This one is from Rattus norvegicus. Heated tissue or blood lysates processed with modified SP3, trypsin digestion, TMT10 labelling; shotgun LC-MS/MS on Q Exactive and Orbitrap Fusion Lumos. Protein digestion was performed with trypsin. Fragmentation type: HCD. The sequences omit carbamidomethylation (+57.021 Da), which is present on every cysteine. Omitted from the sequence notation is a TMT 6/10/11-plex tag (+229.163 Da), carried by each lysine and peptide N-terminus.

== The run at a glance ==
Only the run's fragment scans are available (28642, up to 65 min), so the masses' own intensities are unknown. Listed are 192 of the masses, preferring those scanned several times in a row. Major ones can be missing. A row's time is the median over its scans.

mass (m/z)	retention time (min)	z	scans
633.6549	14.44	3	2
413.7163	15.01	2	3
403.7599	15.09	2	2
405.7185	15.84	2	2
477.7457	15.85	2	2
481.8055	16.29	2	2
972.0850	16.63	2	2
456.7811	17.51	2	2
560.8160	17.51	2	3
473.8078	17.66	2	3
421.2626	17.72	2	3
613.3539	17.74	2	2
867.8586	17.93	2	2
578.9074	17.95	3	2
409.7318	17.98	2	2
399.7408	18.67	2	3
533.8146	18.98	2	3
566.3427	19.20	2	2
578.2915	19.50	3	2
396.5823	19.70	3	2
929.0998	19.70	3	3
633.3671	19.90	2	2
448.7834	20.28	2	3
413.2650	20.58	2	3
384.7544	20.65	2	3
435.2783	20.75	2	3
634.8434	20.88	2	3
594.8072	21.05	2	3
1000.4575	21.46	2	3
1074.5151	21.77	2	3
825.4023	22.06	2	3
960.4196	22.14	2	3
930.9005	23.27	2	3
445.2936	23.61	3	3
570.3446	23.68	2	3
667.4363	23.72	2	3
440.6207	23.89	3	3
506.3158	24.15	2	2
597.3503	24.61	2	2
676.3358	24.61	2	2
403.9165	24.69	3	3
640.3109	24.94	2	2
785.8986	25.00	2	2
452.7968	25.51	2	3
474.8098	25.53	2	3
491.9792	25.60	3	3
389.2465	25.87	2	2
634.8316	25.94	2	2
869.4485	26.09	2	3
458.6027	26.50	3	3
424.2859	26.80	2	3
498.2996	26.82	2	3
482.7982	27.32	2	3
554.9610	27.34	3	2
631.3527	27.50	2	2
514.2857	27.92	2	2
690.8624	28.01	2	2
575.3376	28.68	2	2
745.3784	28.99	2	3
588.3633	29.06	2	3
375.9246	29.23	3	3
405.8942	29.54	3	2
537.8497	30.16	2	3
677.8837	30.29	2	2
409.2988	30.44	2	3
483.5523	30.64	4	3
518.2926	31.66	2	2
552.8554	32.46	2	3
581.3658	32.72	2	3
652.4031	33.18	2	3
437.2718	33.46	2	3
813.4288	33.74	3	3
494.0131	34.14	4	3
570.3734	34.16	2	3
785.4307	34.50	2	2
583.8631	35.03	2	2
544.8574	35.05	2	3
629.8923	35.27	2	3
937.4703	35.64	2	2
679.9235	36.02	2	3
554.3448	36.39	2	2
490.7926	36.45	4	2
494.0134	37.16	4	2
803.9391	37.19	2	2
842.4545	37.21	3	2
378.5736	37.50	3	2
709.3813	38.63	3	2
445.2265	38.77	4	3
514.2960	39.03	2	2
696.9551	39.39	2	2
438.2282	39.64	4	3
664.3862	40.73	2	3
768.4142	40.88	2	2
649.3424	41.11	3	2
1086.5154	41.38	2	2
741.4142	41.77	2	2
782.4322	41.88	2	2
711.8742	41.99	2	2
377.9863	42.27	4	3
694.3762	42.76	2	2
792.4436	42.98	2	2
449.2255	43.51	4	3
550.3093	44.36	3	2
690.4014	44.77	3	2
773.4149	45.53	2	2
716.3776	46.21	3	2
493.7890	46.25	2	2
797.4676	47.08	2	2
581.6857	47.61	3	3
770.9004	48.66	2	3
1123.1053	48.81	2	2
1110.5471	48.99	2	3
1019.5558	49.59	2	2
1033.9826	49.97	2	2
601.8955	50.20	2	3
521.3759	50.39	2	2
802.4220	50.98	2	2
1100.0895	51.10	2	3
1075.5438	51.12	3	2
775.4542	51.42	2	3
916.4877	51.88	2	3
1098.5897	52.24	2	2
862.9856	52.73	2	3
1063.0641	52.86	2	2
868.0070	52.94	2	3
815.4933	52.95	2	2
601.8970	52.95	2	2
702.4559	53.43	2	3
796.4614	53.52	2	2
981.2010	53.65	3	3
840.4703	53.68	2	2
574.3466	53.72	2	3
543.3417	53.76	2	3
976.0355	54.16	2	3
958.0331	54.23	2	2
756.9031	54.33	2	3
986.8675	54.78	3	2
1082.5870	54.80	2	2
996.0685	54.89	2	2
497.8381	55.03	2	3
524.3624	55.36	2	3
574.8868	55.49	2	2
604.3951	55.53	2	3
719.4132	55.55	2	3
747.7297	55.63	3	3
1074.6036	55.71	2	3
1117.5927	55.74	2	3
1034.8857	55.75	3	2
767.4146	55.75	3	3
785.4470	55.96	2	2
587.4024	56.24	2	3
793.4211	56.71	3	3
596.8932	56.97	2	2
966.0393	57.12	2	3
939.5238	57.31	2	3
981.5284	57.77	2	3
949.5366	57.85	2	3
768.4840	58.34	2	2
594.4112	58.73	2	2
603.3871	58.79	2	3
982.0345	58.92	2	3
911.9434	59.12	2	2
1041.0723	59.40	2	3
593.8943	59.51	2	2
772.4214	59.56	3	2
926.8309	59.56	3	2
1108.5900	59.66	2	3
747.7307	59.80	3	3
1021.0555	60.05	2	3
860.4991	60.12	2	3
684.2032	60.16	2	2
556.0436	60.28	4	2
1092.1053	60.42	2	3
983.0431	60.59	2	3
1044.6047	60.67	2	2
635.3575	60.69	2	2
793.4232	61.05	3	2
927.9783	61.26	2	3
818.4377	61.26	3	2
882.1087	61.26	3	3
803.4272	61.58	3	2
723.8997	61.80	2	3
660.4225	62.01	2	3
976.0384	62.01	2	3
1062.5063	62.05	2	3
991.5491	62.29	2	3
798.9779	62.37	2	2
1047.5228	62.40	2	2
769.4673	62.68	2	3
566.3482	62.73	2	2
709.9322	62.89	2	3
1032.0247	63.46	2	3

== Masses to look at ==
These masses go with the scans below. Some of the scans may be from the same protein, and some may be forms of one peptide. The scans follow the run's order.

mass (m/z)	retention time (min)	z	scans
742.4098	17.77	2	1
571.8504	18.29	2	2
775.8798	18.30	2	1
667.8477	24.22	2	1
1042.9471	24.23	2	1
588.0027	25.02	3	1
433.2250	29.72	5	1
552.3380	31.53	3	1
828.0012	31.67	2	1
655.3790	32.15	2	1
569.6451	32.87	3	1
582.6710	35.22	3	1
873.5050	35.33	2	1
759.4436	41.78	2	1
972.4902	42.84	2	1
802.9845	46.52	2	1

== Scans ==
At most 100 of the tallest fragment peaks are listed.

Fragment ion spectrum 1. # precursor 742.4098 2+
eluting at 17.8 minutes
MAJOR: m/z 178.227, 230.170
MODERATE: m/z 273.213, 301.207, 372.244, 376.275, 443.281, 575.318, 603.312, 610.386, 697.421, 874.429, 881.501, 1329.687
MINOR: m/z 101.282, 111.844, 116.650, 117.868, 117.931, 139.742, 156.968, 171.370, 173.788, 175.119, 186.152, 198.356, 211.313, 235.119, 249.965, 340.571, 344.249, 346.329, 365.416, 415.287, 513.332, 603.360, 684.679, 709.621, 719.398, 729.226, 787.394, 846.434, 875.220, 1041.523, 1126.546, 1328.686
Hits: {"AAACPSSPHK": "near certain"}
Protein: SLIT-ROBO Rho GTPase activating protein 3 (Srgap3, A0A8I6GHT9)
Marked peaks: 230.170 is intact tag; 235.119 is PH internal; 273.213 is a1; 301.207 is b1; 344.249 is a2; 372.244 is b2; 376.275 is y1; 415.287 is a3; 443.281 is b3; 513.332 is y2; 575.318 is a4; 603.312 is b4; 610.386 is y3; 697.421 is y4; 787.394 is b6; 846.434 is a7; 874.429 is b7; 881.501 is y6

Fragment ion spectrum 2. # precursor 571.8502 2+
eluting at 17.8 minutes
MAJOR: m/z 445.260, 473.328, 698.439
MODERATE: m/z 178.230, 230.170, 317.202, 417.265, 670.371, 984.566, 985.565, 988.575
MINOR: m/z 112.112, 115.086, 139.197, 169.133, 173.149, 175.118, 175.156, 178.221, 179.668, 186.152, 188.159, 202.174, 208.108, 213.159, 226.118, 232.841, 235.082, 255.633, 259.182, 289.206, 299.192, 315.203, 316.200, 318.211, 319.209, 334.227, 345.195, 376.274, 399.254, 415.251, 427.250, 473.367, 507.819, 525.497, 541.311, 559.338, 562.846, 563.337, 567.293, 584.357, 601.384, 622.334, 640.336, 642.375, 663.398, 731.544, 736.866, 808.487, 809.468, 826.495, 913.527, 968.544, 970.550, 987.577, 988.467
Hits: no confident match

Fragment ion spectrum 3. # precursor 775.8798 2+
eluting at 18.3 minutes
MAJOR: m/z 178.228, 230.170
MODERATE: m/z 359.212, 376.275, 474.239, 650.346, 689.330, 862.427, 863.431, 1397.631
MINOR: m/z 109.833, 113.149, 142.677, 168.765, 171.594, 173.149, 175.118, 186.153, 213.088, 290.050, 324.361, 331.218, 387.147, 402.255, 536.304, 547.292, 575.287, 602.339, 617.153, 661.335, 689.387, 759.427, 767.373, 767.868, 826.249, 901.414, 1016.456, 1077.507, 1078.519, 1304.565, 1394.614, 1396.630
Hits: {"EDTNPDNCK": "near certain"}
Protein: DDB1- and CUL4-associated factor 12 (Dcaf12, M0RC41)
Marked peaks: 213.088 is PD internal; 230.170 is intact tag; 331.218 is a1; 359.212 is b1; 376.275 is y1; 474.239 is b2; 536.304 is y2; 547.292 is a3; 575.287 is b3; 650.346 is y3; 661.335 is a4; 689.330 is b4; 862.427 is y5; 901.414 is b6; 1077.507 is y7; 1078.519 is y7 isotope

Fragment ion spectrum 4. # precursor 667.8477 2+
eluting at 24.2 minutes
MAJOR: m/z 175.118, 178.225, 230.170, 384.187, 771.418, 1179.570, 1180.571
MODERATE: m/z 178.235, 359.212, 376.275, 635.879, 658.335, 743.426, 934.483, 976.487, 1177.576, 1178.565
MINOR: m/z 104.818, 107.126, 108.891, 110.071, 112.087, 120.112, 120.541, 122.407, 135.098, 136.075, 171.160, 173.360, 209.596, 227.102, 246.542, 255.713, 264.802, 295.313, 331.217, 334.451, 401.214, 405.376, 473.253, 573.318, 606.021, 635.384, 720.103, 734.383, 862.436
Hits: {"ENQGLYPER": "near certain"}
Protein: WD repeat domain 73 (Wdr73, A0ABK0LB16)
Marked peaks: 112.087 is immonium R-NH3; 136.075 is immonium Y; 175.118 is y1; 227.102 is PE internal; 230.170 is intact tag; 331.217 is a1; 359.212 is b1; 384.187 is y3-NH3; 401.214 is y3; 473.253 is b2; 573.318 is a3; 658.335 is b4; 734.383 is y6; 743.426 is a5; 771.418 is b5; 862.436 is y7; 934.483 is b6; 976.487 is y8

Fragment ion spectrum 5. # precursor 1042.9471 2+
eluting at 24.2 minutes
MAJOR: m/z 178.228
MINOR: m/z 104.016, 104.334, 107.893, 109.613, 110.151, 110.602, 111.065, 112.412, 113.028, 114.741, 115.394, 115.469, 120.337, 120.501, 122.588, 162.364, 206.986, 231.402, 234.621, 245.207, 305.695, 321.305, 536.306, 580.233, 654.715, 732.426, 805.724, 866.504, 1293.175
Hits: unknown

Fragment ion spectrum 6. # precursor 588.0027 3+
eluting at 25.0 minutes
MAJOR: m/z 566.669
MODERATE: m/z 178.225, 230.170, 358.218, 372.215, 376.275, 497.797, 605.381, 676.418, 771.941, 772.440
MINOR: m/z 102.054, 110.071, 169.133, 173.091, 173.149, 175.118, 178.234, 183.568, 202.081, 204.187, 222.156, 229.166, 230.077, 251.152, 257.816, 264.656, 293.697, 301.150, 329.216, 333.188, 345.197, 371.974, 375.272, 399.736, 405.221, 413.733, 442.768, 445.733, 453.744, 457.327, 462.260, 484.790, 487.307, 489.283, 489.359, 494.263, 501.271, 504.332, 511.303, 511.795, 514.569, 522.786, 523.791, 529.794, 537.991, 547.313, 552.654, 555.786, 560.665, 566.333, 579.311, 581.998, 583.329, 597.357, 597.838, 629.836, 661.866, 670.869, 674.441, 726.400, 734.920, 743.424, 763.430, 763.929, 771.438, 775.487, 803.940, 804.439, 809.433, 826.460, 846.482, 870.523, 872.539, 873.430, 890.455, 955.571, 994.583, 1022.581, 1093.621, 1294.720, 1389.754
Hits: {"DRIEM(+15.99)PVATQK": "near certain"}
Protein: Ropporin-1-like protein (Ropn1l, A0A0G2K0B7)
Marked peaks: 102.054 is immonium E; 230.170 is intact tag; 251.152 is b2²⁺; 301.150 is ATQ internal; 345.197 is b1; 372.215 is b4²⁺; 376.275 is y1; 445.733 is b5²⁺; 487.307 is y2-NH3; 494.263 is b6²⁺; 504.332 is y2; 566.669 is prec-CH4SO³⁺; 579.311 is b8²⁺; 581.998 is prec-H2O³⁺; 597.357 is b3-NH3; 605.381 is y3; 629.836 is b9²⁺; 676.418 is y4; 726.400 is b4-NH3; 743.424 is b4; 775.487 is y5; 826.460 is b5-CH4SO; 872.539 is y6; 873.430 is b5-NH3; 890.455 is b5; 955.571 is y7-CH4SO; 1022.581 is b7-CH4SO; 1093.621 is b8-CH4SO

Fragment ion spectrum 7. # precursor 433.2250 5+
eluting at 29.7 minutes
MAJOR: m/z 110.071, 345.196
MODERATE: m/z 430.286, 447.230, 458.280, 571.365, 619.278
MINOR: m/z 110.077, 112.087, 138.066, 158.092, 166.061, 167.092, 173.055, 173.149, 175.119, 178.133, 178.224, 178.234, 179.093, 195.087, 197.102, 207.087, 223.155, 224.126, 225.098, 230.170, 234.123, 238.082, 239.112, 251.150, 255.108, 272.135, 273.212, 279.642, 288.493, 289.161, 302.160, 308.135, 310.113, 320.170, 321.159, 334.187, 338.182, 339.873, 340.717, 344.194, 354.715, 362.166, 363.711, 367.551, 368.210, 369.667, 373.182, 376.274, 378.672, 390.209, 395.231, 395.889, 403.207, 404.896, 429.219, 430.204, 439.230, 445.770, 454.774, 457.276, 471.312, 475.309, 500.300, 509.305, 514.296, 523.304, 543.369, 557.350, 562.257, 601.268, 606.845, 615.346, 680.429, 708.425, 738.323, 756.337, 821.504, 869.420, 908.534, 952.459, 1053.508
Hits: {"DLIHLSHTM(+15.99)LHGDGTNR": "near certain"}
Protein: Carnitine O-palmitoyltransferase 2, mitochondrial (Cpt2, P18886)
Marked peaks: 110.071 is immonium H; 112.087 is immonium R-NH3; 158.092 is y1-NH3; 167.092 is HG-CO internal; 173.055 is GD internal; 175.119 is y1; 195.087 is HG internal; 197.102 is SH-CO internal; 207.087 is SH-H2O internal; 223.155 is IH-CO internal; 225.098 is SH internal; 230.170 is intact tag; 239.112 is HT internal; 251.150 is IH internal; 272.135 is y2-NH3; 289.161 is y2; 310.113 is HGD internal; 320.170 is HLS-H2O internal; 338.182 is HLS internal; 345.196 is b1; 354.715 is b4²⁺; 369.667 is y7-H2O²⁺; 373.182 is y3-NH3; 378.672 is y7²⁺; 390.209 is y3; 429.219 is y4-H2O; 430.204 is y4-NH3; 430.286 is a2; 439.230 is LSHT internal; 445.770 is b6-H2O²⁺; 447.230 is y4; 454.774 is b6²⁺; 458.280 is b2; 514.296 is b7-H2O²⁺; 523.304 is b7²⁺; 543.369 is a3; 562.257 is y5; 571.365 is b3; 601.268 is y6-H2O; 619.278 is y6; 680.429 is a4; 708.425 is b4; 738.323 is y7-H2O; 756.337 is y7; 821.504 is b5; 869.420 is y8; 908.534 is b6; 952.459 is y9-CH4SO; 1053.508 is y10-CH4SO

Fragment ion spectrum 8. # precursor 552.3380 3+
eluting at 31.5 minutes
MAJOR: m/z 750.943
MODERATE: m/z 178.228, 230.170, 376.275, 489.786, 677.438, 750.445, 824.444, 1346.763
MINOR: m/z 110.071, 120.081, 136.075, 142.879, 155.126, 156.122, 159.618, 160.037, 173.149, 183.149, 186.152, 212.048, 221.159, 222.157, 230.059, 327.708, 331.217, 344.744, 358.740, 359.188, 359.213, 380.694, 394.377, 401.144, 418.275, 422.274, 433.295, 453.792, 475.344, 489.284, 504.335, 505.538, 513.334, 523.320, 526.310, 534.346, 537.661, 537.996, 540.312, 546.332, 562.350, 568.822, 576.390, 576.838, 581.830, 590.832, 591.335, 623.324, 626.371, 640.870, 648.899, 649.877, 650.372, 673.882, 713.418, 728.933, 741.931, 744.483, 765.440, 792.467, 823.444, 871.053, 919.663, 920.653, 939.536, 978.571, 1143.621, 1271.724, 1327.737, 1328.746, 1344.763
Hits: {"EKFDTTVK": "near certain"}
Protein: Carnitine O-palmitoyltransferase 2, mitochondrial (Cpt2, P18886)
Marked peaks: 120.081 is immonium F; 230.170 is intact tag; 331.217 is a1; 358.740 is b2²⁺; 359.213 is b1; 376.275 is y1; 475.344 is y2; 489.786 is b4²⁺; 540.312 is b5²⁺; 546.332 is prec-H2O³⁺; 576.390 is y3; 581.830 is b6-H2O²⁺; 590.832 is b6²⁺; 648.899 is y7²⁺; 677.438 is y4; 792.467 is y5; 939.536 is y6; 978.571 is b4

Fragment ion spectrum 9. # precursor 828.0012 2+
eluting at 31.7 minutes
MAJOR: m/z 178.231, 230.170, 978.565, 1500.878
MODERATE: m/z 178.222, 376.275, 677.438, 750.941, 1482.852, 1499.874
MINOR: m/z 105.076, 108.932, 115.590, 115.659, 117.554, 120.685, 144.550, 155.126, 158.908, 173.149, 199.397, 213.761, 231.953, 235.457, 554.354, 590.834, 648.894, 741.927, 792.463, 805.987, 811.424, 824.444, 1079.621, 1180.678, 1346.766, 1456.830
Same neutral mass as scan 8, in a different charge state and at about the same time. The peaks in common include scan 8's b4, b6²⁺, y1, y4, y5 and y7²⁺.
Hits: {"EKFDTTVK": "near certain"}
Protein: Carnitine O-palmitoyltransferase 2, mitochondrial (Cpt2, P18886)
Marked peaks: 230.170 is intact tag; 376.275 is y1; 590.834 is b6²⁺; 648.894 is y7²⁺; 677.438 is y4; 792.463 is y5; 978.565 is b4; 1079.621 is b5; 1180.678 is b6

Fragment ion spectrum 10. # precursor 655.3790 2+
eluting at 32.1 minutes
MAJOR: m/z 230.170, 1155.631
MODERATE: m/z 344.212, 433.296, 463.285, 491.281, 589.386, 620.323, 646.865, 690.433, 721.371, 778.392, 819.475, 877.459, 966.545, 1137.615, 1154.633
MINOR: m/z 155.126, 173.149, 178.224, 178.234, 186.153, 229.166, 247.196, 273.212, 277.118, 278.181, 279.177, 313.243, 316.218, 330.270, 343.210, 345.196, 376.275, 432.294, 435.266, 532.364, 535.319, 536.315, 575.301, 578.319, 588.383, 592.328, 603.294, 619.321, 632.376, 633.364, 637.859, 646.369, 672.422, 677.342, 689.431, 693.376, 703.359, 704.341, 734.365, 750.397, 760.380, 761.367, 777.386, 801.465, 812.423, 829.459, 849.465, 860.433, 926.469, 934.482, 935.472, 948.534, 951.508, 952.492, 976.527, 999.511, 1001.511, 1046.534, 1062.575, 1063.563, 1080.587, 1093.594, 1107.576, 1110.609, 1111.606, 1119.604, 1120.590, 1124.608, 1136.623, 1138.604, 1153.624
Hits: {"NFETGVGK": "near certain"}
Protein: Carnitine O-palmitoyltransferase 2, mitochondrial (Cpt2, P18886)
Marked peaks: 230.170 is intact tag; 277.118 is FE internal; 316.218 is a1; 344.212 is b1; 376.275 is y1; 433.296 is y2; 463.285 is a2; 491.281 is b2; 532.364 is y3; 589.386 is y4; 592.328 is a3; 603.294 is b3-NH3; 620.323 is b3; 646.369 is prec-H2O²⁺; 646.865 is prec-NH3²⁺; 672.422 is y5-H2O; 690.433 is y5; 693.376 is a4; 703.359 is b4-H2O; 704.341 is b4-NH3; 721.371 is b4; 750.397 is a5; 760.380 is b5-H2O; 761.367 is b5-NH3; 778.392 is b5; 801.465 is y6-H2O; 819.475 is y6; 849.465 is a6; 860.433 is b6-NH3; 877.459 is b6; 934.482 is b7; 948.534 is y7-H2O; 966.545 is y7

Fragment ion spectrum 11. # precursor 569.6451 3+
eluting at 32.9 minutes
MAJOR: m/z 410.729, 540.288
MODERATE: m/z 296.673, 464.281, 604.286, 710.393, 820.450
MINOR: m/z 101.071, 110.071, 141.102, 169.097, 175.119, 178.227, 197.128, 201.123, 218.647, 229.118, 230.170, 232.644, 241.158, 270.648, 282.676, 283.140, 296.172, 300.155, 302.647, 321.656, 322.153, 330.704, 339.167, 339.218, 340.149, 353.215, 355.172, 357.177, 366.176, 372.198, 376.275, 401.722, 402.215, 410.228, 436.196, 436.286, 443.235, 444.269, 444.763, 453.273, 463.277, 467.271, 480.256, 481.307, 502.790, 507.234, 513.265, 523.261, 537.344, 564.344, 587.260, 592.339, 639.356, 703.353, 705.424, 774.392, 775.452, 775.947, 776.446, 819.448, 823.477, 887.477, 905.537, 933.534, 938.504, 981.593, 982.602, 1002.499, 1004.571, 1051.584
Hits: {"PHQIDIAVPANM(+15.99)R": "near certain"}
Protein: Persulfide dioxygenase ETHE1, mitochondrial (Ethe1, A6J903)
Marked peaks: 101.071 is immonium Q; 110.071 is immonium H; 141.102 is PA-CO internal; 169.097 is PA internal; 175.119 is y1; 197.128 is VP internal; 201.123 is ID-CO internal; 229.118 is ID internal; 230.170 is intact tag; 232.644 is b2²⁺; 270.648 is y5-CH4SO²⁺; 283.140 is PAN internal; 296.673 is b3²⁺; 300.155 is DIA internal; 302.647 is y5²⁺; 322.153 is y2; 353.215 is b4²⁺; 357.177 is QID internal; 372.198 is y3-CH4SO; 401.722 is b5-H2O²⁺; 402.215 is b5-NH3²⁺; 410.729 is b5²⁺; 436.196 is y3; 436.286 is a2; 443.235 is y4-CH4SO; 464.281 is b2; 467.271 is b6²⁺; 502.790 is b7²⁺; 507.234 is y4; 540.288 is y5-CH4SO; 564.344 is a3; 587.260 is y5-NH3; 592.339 is b3; 604.286 is y5; 639.356 is y6-CH4SO; 703.353 is y6; 705.424 is b4; 710.393 is y7-CH4SO; 774.392 is y7; 820.450 is b5; 823.477 is y8-CH4SO; 887.477 is y8; 905.537 is a6; 933.534 is b6; 938.504 is y9-CH4SO; 1002.499 is y9; 1004.571 is b7; 1051.584 is y10-CH4SO

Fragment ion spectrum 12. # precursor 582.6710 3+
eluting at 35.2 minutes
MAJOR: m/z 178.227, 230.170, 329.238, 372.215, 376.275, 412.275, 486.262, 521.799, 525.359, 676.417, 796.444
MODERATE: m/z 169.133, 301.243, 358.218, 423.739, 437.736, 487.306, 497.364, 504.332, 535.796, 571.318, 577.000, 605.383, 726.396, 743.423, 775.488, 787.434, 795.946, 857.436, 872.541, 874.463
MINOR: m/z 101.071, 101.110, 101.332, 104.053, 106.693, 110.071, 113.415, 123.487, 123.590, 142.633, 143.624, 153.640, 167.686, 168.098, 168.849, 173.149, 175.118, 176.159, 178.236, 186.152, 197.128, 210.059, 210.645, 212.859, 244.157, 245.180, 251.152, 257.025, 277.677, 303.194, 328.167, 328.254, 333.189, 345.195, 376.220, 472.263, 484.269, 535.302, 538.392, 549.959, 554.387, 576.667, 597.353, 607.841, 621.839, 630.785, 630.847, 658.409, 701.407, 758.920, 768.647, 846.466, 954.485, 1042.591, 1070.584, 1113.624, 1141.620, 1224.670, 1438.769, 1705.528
Against scan 6, the neutral mass is about 16.00 Da lighter. The peaks in common include that scan's b4, b4²⁺, y1, y2, y3, y4, y5 and y6. Moved by the same mass, divided by the ion's charge: that scan's b5 to 874.463, b5²⁺ to 437.736, b6²⁺ to 486.262, b8²⁺ to 571.318, b9²⁺ to 621.839.
Hits: {"DRIEMPVATQK": "near certain"}
Protein: Ropporin-1-like protein (Ropn1l, A0A0G2K0B7)
Marked peaks: 101.071 is immonium Q; 104.053 is immonium M; 169.133 is PV-CO internal; 197.128 is PV internal; 230.170 is intact tag; 244.157 is y2-NH3²⁺; 251.152 is b2²⁺; 303.194 is y3²⁺; 328.167 is MPV internal; 345.195 is b1; 372.215 is b4²⁺; 376.275 is y1; 437.736 is b5²⁺; 484.269 is b2-NH3; 486.262 is b6²⁺; 487.306 is y2-NH3; 504.332 is y2; 535.796 is b7²⁺; 571.318 is b8²⁺; 576.667 is prec-H2O³⁺; 577.000 is prec-NH3³⁺; 597.353 is b3-NH3; 605.383 is y3; 621.839 is b9²⁺; 658.409 is y4-H2O; 676.417 is y4; 701.407 is y10²⁺; 726.396 is b4-NH3; 743.423 is b4; 775.488 is y5; 846.466 is a5; 857.436 is b5-NH3; 872.541 is y6; 874.463 is b5; 954.485 is b6-NH3; 1042.591 is a7; 1070.584 is b7; 1113.624 is a8; 1141.620 is b8

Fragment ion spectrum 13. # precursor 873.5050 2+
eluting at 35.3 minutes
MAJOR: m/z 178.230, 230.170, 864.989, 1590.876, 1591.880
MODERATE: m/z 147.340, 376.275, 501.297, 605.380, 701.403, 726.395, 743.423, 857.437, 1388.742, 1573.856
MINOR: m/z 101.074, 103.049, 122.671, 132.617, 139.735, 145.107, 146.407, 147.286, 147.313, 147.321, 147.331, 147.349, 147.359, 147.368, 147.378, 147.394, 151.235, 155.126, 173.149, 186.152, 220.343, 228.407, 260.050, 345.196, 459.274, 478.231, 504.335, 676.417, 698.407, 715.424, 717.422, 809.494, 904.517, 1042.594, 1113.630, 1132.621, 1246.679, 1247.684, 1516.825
The same neutral mass as scan 12, in a different charge state and at about the same time. The peaks in common include scan 12's b1, b4, y1, y2, y3, y4 and y10²⁺.
Hits: {"DRIEMPVATQK": "near certain"}
Protein: Ropporin-1-like protein (Ropn1l, A0A0G2K0B7)
Marked peaks: 230.170 is intact tag; 345.196 is b1; 376.275 is y1; 501.297 is b2; 504.335 is y2; 605.380 is y3; 676.417 is y4; 701.403 is y10²⁺; 715.424 is a4; 726.395 is b4-NH3; 743.423 is b4; 857.437 is b5-NH3; 864.989 is prec-NH3²⁺; 1132.621 is y8

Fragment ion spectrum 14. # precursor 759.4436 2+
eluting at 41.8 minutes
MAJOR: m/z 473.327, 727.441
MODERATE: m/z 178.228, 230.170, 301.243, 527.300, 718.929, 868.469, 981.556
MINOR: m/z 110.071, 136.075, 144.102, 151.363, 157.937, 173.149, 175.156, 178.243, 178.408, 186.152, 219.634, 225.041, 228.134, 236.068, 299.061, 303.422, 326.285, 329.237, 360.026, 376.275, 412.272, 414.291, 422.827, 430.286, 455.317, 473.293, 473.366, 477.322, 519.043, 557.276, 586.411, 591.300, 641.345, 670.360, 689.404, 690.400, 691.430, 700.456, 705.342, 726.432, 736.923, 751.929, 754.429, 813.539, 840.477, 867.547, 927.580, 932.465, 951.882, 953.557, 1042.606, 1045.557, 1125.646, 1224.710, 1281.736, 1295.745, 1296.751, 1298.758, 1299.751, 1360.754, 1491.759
Hits: {"VM(+15.99)DNLNLPK": "near certain"}
Protein: Persulfide dioxygenase ETHE1, mitochondrial (Ethe1, A6J903)
Marked peaks: 230.170 is intact tag; 301.243 is a1; 329.237 is b1; 376.275 is y1; 412.272 is b2-CH4SO; 455.317 is y2-H2O; 473.327 is y2; 527.300 is b3-CH4SO; 586.411 is y3; 591.300 is b3; 641.345 is b4-CH4SO; 700.456 is y4; 705.342 is b4; 727.441 is prec-CH4SO²⁺; 754.429 is b5-CH4SO; 813.539 is y5; 868.469 is b6-CH4SO; 927.580 is y6; 932.465 is b6; 981.556 is b7-CH4SO; 1042.606 is y7; 1045.557 is b7; 1125.646 is y8-CH4SO

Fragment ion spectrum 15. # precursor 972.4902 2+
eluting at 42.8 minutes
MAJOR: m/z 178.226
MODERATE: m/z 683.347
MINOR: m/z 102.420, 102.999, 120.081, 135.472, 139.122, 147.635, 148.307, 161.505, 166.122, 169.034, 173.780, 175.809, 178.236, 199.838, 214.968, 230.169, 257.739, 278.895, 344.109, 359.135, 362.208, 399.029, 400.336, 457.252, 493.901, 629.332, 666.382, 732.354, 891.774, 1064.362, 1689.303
Hits: {"NVCEILTSDPEGGPAR": "toss-up"}
Protein: Ropporin-1-like protein (Ropn1l, A0A0G2K0B7), if the peptide is right
Marked peaks: 230.169 is intact tag; 457.252 is y5; 683.347 is y7; 732.354 is b4

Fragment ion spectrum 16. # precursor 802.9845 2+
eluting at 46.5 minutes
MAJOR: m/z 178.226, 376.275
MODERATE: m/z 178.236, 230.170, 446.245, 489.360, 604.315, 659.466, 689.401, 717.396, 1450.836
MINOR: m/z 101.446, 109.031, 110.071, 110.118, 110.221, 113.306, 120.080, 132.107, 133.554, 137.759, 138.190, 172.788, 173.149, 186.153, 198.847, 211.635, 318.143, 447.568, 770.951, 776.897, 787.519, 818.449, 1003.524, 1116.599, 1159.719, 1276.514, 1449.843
Hits: {"TDTGLTQGLLK": "near certain"}
Protein: Ropporin-1-like protein (Ropn1l, A0A0G2K0B7)
Marked peaks: 230.170 is intact tag; 376.275 is y1; 446.245 is b2; 489.360 is y2; 604.315 is b4; 659.466 is y4; 689.401 is a5; 717.396 is b5; 787.519 is y5; 818.449 is b6; 1003.524 is b8; 1116.599 is b9; 1159.719 is y9

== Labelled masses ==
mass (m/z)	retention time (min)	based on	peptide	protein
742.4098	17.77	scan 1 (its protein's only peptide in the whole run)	AAACPSSPHK	Srgap3 (rests on one peptide)
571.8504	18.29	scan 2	not assigned	-
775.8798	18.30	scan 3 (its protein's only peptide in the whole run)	EDTNPDNCK	Dcaf12 (rests on one peptide)
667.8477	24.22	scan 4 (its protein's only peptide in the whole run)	ENQGLYPER	Wdr73 (rests on one peptide)
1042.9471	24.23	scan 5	not assigned	-
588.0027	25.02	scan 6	DRIEM(+15.99)PVATQK	Ropn1l
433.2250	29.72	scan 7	DLIHLSHTM(+15.99)LHGDGTNR	Cpt2
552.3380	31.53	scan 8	EKFDTTVK	Cpt2
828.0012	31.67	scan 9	EKFDTTVK	Cpt2
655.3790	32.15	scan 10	NFETGVGK	Cpt2
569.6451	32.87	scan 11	PHQIDIAVPANM(+15.99)R	Ethe1
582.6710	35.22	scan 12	DRIEMPVATQK	Ropn1l
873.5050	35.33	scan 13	DRIEMPVATQK	Ropn1l
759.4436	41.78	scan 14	VM(+15.99)DNLNLPK	Ethe1
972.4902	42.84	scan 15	NVCEILTSDPEGGPAR (uncertain)	Ropn1l, if the peptide is right
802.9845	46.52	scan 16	TDTGLTQGLLK	Ropn1l

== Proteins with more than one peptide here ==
- Scans 6, 12, 13 and 16: 2 peptides of Ropporin-1-like protein (Ropn1l, A0A0G2K0B7). These scans cover residues 59-80 of its 218 residues. Scan 15 may belong here too.
- Scans 7, 8, 9 and 10: 3 peptides of Carnitine O-palmitoyltransferase 2, mitochondrial (Cpt2, P18886). These scans cover residues 86-93, 334-350 and 432-439 of its 658 residues.
- Scans 11 and 14: 2 peptides of Persulfide dioxygenase ETHE1, mitochondrial (Ethe1, A6J903). These scans cover residues 225-246 of its 254 residues.